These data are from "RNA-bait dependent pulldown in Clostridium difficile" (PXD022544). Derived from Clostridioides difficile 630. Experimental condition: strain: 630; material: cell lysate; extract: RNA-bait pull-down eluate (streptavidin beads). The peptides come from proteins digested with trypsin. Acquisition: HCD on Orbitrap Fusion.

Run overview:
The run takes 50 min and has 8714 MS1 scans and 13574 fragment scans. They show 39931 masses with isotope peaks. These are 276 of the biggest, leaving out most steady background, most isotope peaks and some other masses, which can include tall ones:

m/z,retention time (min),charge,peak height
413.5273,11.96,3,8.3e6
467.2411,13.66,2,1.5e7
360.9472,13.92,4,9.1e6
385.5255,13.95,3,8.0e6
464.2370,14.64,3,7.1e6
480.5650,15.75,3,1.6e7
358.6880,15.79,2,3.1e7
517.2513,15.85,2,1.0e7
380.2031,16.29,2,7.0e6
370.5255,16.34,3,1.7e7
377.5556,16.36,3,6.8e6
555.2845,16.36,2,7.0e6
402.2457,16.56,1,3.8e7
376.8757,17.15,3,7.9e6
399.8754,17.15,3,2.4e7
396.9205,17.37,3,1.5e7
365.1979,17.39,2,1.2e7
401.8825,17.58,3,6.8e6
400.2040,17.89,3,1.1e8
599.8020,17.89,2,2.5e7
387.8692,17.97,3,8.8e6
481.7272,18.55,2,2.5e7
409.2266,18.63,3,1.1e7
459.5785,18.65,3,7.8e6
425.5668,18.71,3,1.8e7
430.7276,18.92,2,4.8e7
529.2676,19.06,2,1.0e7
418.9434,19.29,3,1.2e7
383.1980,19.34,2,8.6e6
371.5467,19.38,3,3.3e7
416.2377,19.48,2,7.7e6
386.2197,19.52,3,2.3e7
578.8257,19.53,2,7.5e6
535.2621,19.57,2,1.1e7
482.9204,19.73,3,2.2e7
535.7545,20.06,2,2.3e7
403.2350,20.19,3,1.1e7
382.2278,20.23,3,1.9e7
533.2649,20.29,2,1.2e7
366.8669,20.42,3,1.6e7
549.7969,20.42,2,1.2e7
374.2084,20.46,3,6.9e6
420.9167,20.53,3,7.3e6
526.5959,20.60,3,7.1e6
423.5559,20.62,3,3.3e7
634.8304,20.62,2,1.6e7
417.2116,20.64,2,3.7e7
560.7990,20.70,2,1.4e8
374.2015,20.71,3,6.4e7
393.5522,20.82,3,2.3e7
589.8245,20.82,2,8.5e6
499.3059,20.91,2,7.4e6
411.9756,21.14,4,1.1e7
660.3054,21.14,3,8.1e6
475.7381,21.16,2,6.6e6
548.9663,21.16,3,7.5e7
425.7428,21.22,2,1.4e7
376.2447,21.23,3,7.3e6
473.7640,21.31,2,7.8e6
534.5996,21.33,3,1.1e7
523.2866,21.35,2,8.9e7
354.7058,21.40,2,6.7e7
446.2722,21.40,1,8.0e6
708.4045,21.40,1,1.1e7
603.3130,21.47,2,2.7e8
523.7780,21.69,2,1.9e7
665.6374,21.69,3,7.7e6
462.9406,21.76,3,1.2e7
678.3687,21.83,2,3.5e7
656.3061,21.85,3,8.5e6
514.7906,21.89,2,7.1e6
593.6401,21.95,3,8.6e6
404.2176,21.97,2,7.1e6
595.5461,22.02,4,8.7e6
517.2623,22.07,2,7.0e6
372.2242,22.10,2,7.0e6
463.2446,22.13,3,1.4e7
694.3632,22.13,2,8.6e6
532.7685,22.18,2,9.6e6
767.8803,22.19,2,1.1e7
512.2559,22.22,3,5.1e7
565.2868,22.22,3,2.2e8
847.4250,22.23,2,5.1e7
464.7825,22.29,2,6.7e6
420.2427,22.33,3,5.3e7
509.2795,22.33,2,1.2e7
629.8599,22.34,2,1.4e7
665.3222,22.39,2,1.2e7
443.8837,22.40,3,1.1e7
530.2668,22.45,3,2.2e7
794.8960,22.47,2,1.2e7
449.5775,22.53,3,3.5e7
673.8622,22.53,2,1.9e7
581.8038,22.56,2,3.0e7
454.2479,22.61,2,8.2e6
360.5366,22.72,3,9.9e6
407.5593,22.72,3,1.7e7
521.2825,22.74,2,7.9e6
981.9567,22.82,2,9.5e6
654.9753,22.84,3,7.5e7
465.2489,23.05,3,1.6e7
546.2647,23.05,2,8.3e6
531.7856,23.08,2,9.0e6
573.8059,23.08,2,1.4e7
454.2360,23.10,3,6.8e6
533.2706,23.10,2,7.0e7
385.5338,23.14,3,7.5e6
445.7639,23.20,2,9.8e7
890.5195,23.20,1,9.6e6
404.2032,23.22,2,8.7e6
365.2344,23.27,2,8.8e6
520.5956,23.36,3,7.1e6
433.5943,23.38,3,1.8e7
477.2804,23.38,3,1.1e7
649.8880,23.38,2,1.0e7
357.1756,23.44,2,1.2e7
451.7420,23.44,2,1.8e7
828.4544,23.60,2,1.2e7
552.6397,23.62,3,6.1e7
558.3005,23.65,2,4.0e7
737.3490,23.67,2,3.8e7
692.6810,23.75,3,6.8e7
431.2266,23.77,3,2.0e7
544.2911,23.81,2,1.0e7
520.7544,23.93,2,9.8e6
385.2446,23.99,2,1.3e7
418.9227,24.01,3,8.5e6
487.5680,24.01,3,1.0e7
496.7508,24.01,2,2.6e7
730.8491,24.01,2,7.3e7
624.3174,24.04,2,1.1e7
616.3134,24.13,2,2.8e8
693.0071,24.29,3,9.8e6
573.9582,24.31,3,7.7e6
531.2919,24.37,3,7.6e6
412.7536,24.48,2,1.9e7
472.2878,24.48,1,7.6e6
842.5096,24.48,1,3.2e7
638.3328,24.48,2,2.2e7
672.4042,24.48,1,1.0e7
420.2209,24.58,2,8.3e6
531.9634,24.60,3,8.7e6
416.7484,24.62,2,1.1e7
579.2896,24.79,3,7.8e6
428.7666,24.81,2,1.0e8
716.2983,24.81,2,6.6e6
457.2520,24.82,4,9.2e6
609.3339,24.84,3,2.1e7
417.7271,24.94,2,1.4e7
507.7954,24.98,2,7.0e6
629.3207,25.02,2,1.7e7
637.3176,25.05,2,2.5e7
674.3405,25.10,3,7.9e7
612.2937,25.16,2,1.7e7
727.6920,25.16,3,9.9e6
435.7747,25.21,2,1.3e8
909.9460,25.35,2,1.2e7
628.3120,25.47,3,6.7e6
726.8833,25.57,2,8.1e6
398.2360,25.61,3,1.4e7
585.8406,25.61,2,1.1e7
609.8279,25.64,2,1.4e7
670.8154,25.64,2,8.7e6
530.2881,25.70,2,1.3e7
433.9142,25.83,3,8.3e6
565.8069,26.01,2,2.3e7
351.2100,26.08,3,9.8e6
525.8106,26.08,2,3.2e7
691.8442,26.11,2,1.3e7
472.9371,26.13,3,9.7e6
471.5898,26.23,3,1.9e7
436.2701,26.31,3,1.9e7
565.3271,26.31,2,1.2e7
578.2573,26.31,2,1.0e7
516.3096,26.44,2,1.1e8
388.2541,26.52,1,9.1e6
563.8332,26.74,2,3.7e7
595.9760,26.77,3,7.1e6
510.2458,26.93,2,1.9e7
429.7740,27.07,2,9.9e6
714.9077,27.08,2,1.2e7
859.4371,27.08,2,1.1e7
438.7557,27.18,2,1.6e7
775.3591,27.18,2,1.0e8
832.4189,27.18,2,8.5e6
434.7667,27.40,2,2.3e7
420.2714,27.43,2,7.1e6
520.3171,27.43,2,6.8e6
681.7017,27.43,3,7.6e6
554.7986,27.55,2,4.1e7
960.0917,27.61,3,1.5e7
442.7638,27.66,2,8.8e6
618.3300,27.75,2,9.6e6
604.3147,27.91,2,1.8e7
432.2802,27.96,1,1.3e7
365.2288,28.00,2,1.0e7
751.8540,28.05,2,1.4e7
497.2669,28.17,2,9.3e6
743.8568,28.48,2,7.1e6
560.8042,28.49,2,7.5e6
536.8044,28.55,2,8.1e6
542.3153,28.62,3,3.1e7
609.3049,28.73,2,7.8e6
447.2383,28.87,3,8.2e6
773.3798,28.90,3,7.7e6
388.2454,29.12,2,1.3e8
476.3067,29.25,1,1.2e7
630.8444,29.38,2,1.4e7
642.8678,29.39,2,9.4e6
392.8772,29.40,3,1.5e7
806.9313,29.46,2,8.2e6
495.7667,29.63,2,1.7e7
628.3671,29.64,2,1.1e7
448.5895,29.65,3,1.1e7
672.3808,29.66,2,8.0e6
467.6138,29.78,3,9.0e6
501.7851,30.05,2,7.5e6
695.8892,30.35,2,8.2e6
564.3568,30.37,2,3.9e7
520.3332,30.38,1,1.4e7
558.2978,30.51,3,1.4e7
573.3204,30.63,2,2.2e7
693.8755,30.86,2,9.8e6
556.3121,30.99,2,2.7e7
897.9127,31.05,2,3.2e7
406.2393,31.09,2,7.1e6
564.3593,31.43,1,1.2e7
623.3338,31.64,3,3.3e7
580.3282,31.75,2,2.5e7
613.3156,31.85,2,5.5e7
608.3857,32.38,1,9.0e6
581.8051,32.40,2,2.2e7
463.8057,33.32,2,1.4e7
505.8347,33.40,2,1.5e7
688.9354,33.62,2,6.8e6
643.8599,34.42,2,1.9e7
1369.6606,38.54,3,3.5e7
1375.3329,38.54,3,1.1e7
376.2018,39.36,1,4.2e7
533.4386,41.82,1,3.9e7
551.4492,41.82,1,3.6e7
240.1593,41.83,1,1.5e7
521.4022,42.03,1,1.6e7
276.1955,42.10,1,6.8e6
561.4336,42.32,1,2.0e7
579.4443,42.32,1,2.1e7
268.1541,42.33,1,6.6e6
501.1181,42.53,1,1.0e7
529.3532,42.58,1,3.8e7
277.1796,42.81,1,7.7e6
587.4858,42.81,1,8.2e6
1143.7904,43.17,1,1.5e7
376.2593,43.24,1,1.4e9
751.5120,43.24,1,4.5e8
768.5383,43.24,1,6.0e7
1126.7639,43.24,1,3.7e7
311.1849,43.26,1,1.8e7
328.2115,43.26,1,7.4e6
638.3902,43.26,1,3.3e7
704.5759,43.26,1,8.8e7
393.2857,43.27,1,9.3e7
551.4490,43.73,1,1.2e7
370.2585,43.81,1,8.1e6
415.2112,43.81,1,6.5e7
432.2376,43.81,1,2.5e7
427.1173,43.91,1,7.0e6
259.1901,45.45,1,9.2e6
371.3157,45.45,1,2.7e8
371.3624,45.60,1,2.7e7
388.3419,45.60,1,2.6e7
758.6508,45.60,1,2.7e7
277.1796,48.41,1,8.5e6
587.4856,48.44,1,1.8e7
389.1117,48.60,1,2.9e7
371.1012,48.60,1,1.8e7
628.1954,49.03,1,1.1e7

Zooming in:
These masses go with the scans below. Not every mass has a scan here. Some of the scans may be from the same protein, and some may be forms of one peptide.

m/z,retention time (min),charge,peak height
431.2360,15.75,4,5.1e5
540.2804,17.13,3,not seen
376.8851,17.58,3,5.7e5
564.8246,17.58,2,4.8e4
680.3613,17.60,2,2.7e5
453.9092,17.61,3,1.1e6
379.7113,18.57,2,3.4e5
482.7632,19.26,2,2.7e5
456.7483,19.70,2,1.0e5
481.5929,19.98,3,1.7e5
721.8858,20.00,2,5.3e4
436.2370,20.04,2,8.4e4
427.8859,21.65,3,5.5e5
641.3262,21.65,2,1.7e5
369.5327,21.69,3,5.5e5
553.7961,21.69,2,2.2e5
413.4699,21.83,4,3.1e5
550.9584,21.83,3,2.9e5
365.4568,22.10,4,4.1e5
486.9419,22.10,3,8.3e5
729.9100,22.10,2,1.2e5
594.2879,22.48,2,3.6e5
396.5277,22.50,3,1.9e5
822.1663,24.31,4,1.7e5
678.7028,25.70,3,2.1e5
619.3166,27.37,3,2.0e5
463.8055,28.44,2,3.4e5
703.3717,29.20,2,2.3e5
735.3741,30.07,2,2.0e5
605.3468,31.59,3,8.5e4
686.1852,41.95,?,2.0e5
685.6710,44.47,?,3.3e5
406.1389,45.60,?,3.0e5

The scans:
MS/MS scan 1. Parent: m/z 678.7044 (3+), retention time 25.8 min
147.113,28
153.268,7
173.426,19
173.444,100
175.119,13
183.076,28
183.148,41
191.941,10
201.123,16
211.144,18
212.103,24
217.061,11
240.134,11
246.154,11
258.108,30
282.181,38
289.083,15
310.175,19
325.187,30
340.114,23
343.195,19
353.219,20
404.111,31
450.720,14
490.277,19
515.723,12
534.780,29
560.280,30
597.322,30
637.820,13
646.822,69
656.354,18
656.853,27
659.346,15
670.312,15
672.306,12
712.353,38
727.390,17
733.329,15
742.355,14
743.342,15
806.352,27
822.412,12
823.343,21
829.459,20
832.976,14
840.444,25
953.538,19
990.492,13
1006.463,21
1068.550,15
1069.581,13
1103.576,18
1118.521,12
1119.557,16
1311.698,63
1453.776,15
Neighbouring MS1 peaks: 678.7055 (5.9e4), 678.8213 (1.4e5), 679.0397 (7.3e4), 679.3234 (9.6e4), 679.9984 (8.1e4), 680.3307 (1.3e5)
Hits:
1) EAGIPIAAPSANISGRPSPTK - 90%
What each peak is: y1 = 147.113; b2-18 = 183.076; b3 = 258.108; y13^2+ = 656.354; y13^2+ isotope = 656.853; y15^2+ = 727.390; y8 = 829.459; y13 = 1311.698; y15 = 1453.776

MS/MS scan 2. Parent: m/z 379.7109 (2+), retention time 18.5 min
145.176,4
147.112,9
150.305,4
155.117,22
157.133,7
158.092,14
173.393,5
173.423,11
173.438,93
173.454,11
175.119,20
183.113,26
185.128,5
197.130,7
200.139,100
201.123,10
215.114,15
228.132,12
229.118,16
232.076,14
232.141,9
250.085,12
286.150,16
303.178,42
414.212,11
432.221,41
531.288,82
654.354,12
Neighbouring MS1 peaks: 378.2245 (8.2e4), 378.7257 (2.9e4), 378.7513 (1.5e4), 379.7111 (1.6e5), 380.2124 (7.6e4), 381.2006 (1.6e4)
Hits:
1) NIVEAGR - 95%
What each peak is: y1-17 = 158.092; y1 = 175.119; a2 = 200.139; VE-28 internal = 201.123; y2-17 = 215.114; b2 = 228.132; VE internal = 229.118; y2 = 232.141; y3-17 = 286.150; y3 = 303.178; y4-18 = 414.212; y4 = 432.221; y5 = 531.288

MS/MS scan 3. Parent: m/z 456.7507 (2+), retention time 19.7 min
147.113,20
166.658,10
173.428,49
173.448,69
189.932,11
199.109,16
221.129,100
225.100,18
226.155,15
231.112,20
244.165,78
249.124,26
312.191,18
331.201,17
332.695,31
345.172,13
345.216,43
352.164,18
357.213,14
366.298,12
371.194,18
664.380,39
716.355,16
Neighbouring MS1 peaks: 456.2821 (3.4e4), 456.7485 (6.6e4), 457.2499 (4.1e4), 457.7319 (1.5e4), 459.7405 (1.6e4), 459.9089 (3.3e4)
Hits:
1) TFPVHSPK - 95%
What each peak is: y1 = 147.113; a2 = 221.129; HS internal = 225.100; y2-18 = 226.155; b2-18 = 231.112; y2 = 244.165; b2 = 249.124; y3 = 331.201; y6^2+ = 332.695; y6 = 664.380

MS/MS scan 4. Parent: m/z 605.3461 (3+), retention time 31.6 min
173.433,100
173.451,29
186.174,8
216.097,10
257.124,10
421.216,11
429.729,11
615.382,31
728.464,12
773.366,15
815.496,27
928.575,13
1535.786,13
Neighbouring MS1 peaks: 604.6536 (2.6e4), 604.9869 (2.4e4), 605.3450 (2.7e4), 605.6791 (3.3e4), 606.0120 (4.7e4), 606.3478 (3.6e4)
Hits:
1) TNM(+15.99)KPNAILSLGAQVLK - 90%
What each peak is: b2 = 216.097; GAQ internal = 257.124; y6 = 615.382; y7 = 728.464; b7 = 773.366; y8 = 815.496; y9 = 928.575

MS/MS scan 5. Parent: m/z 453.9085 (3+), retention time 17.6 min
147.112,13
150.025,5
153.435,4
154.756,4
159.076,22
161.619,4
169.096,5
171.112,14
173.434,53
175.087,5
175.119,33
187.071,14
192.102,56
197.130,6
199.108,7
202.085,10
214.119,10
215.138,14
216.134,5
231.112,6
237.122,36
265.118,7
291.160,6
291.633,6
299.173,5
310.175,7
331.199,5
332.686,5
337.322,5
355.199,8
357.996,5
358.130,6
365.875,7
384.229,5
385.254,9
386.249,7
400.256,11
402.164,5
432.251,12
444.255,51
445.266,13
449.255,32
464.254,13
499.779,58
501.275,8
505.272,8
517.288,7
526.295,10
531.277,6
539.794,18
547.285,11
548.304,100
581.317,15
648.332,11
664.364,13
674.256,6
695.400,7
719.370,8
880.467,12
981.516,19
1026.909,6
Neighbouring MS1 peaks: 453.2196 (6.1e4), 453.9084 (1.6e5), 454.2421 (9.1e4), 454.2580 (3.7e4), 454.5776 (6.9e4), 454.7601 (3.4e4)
Hits:
1) YTPTGGNRQPIR - 85%
What each peak is: y1 = 175.119; a2 = 237.122; b2 = 265.118; y10^3+ = 365.875; y3 = 385.254; y8^2+ = 449.255; y9^2+ = 499.779; y10-17^2+ = 539.794; y10^2+ = 548.304; y8-17 = 880.467; y9-17 = 981.516

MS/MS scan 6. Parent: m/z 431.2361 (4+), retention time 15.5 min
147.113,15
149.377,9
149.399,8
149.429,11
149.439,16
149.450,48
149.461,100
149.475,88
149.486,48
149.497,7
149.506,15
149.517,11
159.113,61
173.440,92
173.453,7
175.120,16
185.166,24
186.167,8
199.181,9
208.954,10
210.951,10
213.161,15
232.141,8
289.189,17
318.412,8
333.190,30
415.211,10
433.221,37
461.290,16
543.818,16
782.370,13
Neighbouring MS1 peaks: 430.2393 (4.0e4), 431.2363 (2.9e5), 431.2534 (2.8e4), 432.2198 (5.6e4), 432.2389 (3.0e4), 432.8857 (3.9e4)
Hits: unassigned

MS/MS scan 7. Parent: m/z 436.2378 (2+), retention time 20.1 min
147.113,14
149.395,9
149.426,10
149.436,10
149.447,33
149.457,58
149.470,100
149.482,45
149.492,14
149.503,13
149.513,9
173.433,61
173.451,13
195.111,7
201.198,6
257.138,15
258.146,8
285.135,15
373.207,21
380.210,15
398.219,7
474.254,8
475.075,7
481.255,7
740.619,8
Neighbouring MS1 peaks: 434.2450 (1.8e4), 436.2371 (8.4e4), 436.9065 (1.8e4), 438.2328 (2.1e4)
Hits:
1) HFLTPEK - 95%
What each peak is: y1 = 147.113; a2 = 257.138; y2-18 = 258.146; b2 = 285.135; y3 = 373.207; b3-18 = 380.210; b3 = 398.219; y4 = 474.254; b4-18 = 481.255

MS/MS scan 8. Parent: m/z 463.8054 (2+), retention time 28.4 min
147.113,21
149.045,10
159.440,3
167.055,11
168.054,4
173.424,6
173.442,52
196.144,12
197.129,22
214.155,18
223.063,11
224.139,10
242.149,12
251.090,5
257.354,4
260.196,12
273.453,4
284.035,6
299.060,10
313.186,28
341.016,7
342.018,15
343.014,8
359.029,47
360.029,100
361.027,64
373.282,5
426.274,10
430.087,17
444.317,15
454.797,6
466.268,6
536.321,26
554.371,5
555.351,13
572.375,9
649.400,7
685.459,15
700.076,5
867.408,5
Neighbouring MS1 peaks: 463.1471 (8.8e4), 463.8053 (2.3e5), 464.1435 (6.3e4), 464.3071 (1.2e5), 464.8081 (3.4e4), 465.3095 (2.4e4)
Hits:
1) QIIQAIIK - 99%
What each peak is: y1 = 147.113; a2 = 214.155; b2-18 = 224.139; b2 = 242.149; y2 = 260.196; IQA internal = 313.186; y3 = 373.282; IIQA internal = 426.274; y4 = 444.317; precursor-18^2+ = 454.797; b4-17 = 466.268; b5-18 = 536.321; y5-17 = 555.351; y5 = 572.375; b6-18 = 649.400; y6 = 685.459

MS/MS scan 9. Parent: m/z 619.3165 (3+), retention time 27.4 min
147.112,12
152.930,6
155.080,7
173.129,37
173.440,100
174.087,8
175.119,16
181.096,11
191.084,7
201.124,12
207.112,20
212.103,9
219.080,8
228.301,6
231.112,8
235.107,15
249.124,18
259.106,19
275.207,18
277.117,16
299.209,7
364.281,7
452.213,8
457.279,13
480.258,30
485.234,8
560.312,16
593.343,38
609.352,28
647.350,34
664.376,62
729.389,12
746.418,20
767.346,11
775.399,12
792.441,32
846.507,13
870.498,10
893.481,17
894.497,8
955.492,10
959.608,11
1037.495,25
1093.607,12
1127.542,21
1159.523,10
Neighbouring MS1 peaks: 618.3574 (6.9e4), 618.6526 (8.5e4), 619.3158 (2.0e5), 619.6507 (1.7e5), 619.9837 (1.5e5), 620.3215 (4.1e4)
Hits:
1) NSGKQTLN(+0.98)GYQALSFAR - 90%
What each peak is: a2 = 174.087; y1 = 175.119; a3 = 231.112; b5-18^2+ = 249.124; b3 = 259.106; y4 = 480.258; y5 = 593.343; y6-17 = 647.350; y6 = 664.376; b7 = 729.389; y7-17 = 775.399; y7 = 792.441; y8 = 955.492; y10 = 1127.542

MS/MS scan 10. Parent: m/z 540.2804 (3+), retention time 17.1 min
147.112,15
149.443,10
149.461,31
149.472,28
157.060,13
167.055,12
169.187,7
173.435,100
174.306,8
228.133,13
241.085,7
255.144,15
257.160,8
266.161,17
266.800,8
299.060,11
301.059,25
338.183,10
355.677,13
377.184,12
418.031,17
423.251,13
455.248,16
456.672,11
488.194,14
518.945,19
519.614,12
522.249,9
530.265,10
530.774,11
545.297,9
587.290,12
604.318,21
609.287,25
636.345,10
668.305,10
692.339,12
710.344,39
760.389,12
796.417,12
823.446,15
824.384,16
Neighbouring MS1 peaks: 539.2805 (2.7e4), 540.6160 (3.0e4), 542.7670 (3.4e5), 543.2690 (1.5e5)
Hits:
1) HKEISDIKQVM(+15.99)M(+15.99)K - 90%
What each peak is: y1 = 147.112; b2 = 266.161; b6^2+ = 355.677; y3-64 = 377.184; y7-64^2+ = 423.251; y7^2+ = 455.248; precursor-64^3+ = 518.945; y10-17^2+ = 604.318; y5 = 668.305; b6-18 = 692.339; b6 = 710.344; y6 = 796.417

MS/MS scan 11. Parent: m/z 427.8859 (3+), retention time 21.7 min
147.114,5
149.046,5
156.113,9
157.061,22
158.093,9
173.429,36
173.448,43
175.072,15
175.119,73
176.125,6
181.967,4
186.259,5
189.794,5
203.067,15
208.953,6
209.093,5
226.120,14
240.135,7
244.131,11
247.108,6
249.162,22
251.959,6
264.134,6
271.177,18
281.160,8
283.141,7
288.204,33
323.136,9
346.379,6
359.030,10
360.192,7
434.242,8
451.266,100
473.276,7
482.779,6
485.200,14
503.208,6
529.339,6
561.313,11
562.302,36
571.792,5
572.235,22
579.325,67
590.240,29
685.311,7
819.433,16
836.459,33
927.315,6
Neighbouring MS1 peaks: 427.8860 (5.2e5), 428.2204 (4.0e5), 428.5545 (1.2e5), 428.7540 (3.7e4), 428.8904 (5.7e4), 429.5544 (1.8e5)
Hits:
1) SDDKGSIQYIR - 99%
What each peak is: y1-17 = 158.093; a2 = 175.072; y1 = 175.119; y1 isotope = 176.125; b2 = 203.067; DK internal = 244.131; y2-17 = 271.177; y2 = 288.204; y3-17 = 434.242; y3 = 451.266; y8^2+ = 482.779; b5-18 = 485.200; b5 = 503.208; y4-18 = 561.313; y4-17 = 562.302; b6-18 = 572.235; y4 = 579.325; b6 = 590.240; b7-18 = 685.311; y7-17 = 819.433; y7 = 836.459

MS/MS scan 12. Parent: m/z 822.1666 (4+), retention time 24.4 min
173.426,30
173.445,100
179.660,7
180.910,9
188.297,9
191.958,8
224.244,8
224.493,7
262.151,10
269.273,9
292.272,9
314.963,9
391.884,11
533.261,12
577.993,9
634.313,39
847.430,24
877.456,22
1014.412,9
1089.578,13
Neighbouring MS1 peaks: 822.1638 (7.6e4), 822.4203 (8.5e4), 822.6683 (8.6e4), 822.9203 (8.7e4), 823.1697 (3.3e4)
Hits: unidentified

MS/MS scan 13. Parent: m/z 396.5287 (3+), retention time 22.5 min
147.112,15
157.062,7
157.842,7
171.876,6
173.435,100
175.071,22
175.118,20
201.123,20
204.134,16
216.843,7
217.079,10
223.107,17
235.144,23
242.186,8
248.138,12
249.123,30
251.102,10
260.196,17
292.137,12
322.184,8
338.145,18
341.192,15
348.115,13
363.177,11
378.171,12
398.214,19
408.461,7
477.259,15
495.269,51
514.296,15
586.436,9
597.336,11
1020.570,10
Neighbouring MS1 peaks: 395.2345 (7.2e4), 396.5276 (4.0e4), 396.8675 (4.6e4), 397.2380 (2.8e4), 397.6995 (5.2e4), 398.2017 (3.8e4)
Hits:
1) DSYVDIPGHGK - 99%
What each peak is: y1 = 147.112; a2 = 175.071; y2 = 204.134; y5^2+ = 248.138; PGH internal = 292.137; y3 = 341.192; b3-18 = 348.115; y4 = 398.214; y5 = 495.269

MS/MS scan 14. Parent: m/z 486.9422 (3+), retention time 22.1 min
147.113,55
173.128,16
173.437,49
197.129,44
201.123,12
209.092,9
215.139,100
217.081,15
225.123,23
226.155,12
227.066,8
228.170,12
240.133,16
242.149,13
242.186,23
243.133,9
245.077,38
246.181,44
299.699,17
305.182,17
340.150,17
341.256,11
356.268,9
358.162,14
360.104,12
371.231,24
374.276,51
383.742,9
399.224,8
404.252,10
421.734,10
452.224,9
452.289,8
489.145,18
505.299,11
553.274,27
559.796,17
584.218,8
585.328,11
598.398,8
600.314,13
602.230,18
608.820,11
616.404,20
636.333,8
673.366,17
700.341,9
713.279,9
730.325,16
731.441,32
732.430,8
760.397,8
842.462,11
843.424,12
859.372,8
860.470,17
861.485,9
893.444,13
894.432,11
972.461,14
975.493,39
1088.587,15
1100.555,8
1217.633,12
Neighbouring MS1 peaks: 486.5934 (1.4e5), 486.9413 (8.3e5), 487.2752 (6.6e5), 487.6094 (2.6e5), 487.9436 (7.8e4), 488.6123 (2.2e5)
Hits:
1) IKELDEDEIKVK - 99%
What each peak is: y1 = 147.113; y2-18 = 228.170; b2 = 242.186; y2 = 246.181; y5-18^2+ = 299.699; ELD-18 internal = 340.150; IKV internal = 341.256; y3-18 = 356.268; ELD internal = 358.162; DED internal = 360.104; b3 = 371.231; y3 = 374.276; y7-18^2+ = 421.734; DEDE internal = 489.145; y5-18 = 598.398; y10-18^2+ = 600.314; y5 = 616.404; y11^2+ = 673.366; y6 = 731.441; y7-18 = 842.462; b7 = 843.424; y7 = 860.470; b8 = 972.461; y8 = 975.493; y9 = 1088.587; y10 = 1217.633

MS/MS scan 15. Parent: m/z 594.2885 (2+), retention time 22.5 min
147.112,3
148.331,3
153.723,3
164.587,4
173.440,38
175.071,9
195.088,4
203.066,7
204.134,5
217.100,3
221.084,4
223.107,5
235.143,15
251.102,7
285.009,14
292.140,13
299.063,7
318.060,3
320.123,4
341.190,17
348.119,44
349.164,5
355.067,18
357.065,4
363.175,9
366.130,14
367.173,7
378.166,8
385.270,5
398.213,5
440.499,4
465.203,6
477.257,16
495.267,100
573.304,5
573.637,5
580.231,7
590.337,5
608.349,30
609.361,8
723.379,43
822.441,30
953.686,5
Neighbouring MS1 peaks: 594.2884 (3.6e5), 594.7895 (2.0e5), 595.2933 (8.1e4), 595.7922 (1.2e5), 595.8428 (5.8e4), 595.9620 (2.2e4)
The same neutral mass as scan 13, in a different charge state and at about the same time. Recurring here: that scan's y1, y2, y3, y4 and y5.
Hits:
1) DSYVDIPGHGK - 99%
What each peak is: y1 = 147.112; a2 = 175.071; GH internal = 195.088; b2 = 203.066; y2 = 204.134; SY-28 internal = 223.107; SY internal = 251.102; PGH internal = 292.140; y3 = 341.190; b3-18 = 348.119; PGHG internal = 349.164; b3 = 366.130; YVD internal = 378.166; y4 = 398.213; b4 = 465.203; y5 = 495.267; b5 = 580.231; y6 = 608.349; y7 = 723.379; y8 = 822.441

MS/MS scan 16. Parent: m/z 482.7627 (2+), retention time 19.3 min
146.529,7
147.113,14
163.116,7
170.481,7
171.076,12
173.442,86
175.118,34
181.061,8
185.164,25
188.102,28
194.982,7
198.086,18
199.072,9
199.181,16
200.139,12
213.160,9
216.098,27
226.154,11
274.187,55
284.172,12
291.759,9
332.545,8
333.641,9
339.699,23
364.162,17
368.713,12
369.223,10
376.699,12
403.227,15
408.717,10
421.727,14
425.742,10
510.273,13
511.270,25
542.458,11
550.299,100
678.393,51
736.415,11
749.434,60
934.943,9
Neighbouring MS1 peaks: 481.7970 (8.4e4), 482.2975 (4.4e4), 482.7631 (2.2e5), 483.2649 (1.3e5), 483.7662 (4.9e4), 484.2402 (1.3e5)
Hits:
1) NTAKFEVR - 99%
What each peak is: y1 = 175.118; a2 = 188.102; b2-18 = 198.086; b2-17 = 199.072; AK internal = 200.139; b2 = 216.098; y2 = 274.187; y5^2+ = 339.699; y3 = 403.227; y7^2+ = 425.742; y4 = 550.299; y5 = 678.393; y6 = 749.434

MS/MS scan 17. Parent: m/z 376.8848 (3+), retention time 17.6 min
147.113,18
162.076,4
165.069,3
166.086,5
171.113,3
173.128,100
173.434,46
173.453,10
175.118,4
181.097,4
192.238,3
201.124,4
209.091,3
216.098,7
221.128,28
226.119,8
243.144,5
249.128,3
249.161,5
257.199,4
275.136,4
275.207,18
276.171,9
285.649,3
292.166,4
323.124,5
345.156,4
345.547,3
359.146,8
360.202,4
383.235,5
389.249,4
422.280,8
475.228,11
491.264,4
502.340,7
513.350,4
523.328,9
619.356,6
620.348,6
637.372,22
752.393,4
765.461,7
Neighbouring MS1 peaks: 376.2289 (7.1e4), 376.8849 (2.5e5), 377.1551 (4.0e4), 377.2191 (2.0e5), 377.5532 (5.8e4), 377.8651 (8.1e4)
Hits:
1) SIYKNTFKK - 99%
What each peak is: y1 = 147.113; a2 = 173.128; b2 = 201.124; NT internal = 216.098; KN internal = 243.144; y2-18 = 257.199; y2 = 275.207; FK internal = 276.171; YK internal = 292.166; y6^2+ = 383.235; y3 = 422.280; KNTF internal = 491.264; y4 = 523.328; y5-18 = 619.356; y5-17 = 620.348; y5 = 637.372; y6 = 765.461

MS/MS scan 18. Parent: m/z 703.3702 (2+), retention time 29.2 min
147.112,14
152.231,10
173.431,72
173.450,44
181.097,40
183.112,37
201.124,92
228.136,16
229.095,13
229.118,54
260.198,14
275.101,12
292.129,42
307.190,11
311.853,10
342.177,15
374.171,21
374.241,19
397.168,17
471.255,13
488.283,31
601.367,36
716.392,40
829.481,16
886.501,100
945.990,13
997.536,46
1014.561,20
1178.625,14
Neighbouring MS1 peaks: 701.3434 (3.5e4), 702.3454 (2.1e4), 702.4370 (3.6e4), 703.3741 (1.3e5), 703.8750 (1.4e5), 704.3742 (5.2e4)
Hits:
1) EVYQGLDLNNIK - 99%
What each peak is: y1 = 147.112; a2 = 201.124; LN internal = 228.136; NN internal = 229.095; b2 = 229.118; y2 = 260.198; YQ internal = 292.129; LNN internal = 342.177; b3-18 = 374.171; y3 = 374.241; y4-17 = 471.255; y4 = 488.283; y5 = 601.367; y6 = 716.392; y7 = 829.481; y8 = 886.501; y9-17 = 997.536; y9 = 1014.561

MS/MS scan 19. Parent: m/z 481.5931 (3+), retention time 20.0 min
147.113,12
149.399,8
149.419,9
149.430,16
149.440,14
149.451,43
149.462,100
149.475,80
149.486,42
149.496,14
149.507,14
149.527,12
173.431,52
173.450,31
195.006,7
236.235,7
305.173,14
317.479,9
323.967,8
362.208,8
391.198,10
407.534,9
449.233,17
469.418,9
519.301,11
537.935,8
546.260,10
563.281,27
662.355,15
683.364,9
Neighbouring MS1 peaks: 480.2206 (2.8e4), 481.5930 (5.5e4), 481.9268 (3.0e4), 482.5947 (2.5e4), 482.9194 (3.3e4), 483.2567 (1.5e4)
Hits:
1) YKQVYVVNSSQK - 99%
What each peak is: y1 = 147.113; y3 = 362.208; y4 = 449.233; b4 = 519.301; y5-17 = 546.260; y5 = 563.281; y6 = 662.355

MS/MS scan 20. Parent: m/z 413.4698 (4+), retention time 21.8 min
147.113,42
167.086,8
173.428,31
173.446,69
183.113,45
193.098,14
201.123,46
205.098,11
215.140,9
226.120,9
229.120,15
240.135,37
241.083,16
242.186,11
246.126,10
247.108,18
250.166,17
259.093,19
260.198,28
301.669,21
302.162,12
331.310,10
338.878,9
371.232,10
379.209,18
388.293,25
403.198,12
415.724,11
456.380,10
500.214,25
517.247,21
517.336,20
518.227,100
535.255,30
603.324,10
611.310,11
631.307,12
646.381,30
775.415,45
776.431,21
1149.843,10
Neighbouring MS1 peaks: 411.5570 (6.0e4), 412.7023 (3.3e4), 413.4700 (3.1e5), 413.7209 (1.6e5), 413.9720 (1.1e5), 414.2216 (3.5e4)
Hits:
1) QYKDIEVEEEKIK - 99%
What each peak is: y1 = 147.113; DI-28 internal = 201.123; DI internal = 229.120; EE-18 internal = 241.083; y2-18 = 242.186; y4-18^2+ = 250.166; EE internal = 259.093; y2 = 260.198; EKI internal = 371.232; y6-18^2+ = 379.209; y3 = 388.293; b3-17 = 403.198; b4-18 = 517.247; y4 = 517.336; b4-17 = 518.227; b4 = 535.255; b5-17 = 631.307; y5 = 646.381; y6 = 775.415

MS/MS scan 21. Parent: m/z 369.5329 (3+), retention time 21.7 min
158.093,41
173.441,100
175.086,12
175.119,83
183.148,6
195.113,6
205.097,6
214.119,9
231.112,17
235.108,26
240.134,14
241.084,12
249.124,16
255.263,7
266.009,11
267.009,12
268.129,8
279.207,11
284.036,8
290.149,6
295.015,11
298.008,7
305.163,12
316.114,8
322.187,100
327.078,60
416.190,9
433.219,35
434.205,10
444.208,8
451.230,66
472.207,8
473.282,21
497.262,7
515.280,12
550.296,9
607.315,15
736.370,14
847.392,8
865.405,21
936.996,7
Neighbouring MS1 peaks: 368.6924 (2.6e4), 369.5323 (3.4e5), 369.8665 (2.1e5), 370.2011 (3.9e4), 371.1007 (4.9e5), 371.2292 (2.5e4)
Hits:
1) IKEEGVEFR - 99%
What each peak is: y1-17 = 158.093; y1 = 175.119; y2-17 = 305.163; EEG internal = 316.114; y2 = 322.187; y3-18 = 433.219; y3-17 = 434.205; KEEG internal = 444.208; y3 = 451.230; y8^2+ = 497.262; y4 = 550.296; y5 = 607.315; y6 = 736.370; y7-18 = 847.392; y7 = 865.405

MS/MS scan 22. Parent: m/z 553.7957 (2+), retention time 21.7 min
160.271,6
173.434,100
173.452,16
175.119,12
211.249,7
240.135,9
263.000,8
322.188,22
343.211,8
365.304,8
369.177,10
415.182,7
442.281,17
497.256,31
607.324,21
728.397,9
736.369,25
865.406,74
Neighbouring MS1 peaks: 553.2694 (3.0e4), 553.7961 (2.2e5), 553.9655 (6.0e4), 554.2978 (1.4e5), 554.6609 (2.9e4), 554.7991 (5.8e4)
Same neutral mass as scan 21, in a different charge state and at about the same time. The peaks in common include that scan's y1, y2, y5, y6, y7 and y8^2+.
Hits:
1) IKEEGVEFR - 99%
What each peak is: y1 = 175.119; y2 = 322.188; EEGV internal = 415.182; y8^2+ = 497.256; y5 = 607.324; y6 = 736.369; y7 = 865.406

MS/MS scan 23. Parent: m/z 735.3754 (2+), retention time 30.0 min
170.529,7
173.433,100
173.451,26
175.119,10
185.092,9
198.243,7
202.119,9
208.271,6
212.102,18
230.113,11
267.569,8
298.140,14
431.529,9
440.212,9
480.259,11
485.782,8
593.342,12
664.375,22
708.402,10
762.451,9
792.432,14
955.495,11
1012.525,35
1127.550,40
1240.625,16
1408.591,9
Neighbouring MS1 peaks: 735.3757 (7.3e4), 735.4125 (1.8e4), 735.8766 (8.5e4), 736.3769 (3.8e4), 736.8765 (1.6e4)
Against scan 9, this peptide measures about 386.19 Da lighter. Shared peaks include scan 9's y1, y4, y5, y6, y7, y8 and y10.
Hits:
1) QTLN(+0.98)GYQALSFAR - 90%
What each peak is: y1 = 175.119; a2 = 202.119; b2-18 = 212.102; b2 = 230.113; b4-18 = 440.212; y4 = 480.259; y5 = 593.342; y6 = 664.375; y7 = 792.432; y8 = 955.495; y9 = 1012.525; y10 = 1127.550; y11 = 1240.625

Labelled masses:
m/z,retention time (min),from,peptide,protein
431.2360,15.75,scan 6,unknown,-
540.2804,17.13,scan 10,HKEISDIKQVM(+15.99)M(+15.99)K,ispE
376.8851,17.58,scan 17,SIYKNTFKK,4fe-4s binding domain protein (Q189Q2)
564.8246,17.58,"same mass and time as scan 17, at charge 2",SIYKNTFKK,4fe-4s binding domain protein (Q189Q2)
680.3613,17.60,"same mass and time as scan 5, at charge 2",YTPTGGNRQPIR,4fe-4s binding domain protein (Q189Q2)
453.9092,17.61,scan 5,YTPTGGNRQPIR,4fe-4s binding domain protein (Q189Q2)
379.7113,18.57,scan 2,NIVEAGR,4fe-4s binding domain protein (Q189Q2)
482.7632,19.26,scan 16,NTAKFEVR,4fe-4s binding domain protein (Q189Q2)
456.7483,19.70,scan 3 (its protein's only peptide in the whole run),TFPVHSPK,rplS (rests on one peptide)
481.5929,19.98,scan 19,YKQVYVVNSSQK,ispE
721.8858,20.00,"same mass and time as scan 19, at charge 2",YKQVYVVNSSQK,ispE
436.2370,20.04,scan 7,HFLTPEK,tgt
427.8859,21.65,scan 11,SDDKGSIQYIR,"Transcriptional regulator, LytR family (Q183K3)"
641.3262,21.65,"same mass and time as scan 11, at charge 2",SDDKGSIQYIR,"Transcriptional regulator, LytR family (Q183K3)"
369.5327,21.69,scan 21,IKEEGVEFR,tgt
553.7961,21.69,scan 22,IKEEGVEFR,tgt
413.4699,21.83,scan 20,QYKDIEVEEEKIK,4fe-4s binding domain protein (Q189Q2)
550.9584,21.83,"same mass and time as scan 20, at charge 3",QYKDIEVEEEKIK,4fe-4s binding domain protein (Q189Q2)
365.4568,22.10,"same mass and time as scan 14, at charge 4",IKELDEDEIKVK,ispE
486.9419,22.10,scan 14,IKELDEDEIKVK,ispE
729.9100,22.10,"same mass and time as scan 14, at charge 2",IKELDEDEIKVK,ispE
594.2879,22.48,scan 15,DSYVDIPGHGK,"Transcriptional regulator, LytR family (Q183K3)"
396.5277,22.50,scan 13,DSYVDIPGHGK,"Transcriptional regulator, LytR family (Q183K3)"
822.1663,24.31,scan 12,unknown,-
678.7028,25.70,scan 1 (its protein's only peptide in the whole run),EAGIPIAAPSANISGRPSPTK,Threonylcarbamoyl-AMP synthase (Q180X9) (rests on one peptide)
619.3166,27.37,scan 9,NSGKQTLN(+0.98)GYQALSFAR,"Transcriptional regulator, LytR family (Q183K3)"
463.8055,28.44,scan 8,QIIQAIIK,"Transcriptional regulator, LytR family (Q183K3)"
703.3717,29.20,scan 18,EVYQGLDLNNIK,ispE
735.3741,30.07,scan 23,QTLN(+0.98)GYQALSFAR,"Transcriptional regulator, LytR family (Q183K3)"
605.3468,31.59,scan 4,TNM(+15.99)KPNAILSLGAQVLK,"Transcriptional regulator, LytR family (Q183K3)"
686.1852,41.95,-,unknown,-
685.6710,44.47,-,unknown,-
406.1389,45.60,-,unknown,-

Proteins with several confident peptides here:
- Scans 2, 5, 16, 17 and 20: 5 peptides of 4fe-4s binding domain protein (CD630_07060, Q189Q2). These scans cover residues 90-121, 155-163 and 266-273 of its 273 residues.
- Scans 4, 8, 9, 11, 13, 15 and 23: 6 peptides of Transcriptional regulator, LytR family (CD630_27660, Q183K3). These scans cover residues 96-106, 179-206, 222-229 and 252-268 of its 321 residues.
- Scans 7, 21 and 22: 2 peptides of Queuine tRNA-ribosyltransferase (tgt, Q183P1). These scans cover residues 109-117 and 125-131 of its 373 residues.
- Scans 10, 14, 18 and 19: 4 peptides of 4-diphosphocytidyl-2-C-methyl-D-erythritol kinase (ispE, Q181G8). These scans cover residues 44-55, 181-192, 228-240 and 276-287 of its 296 residues.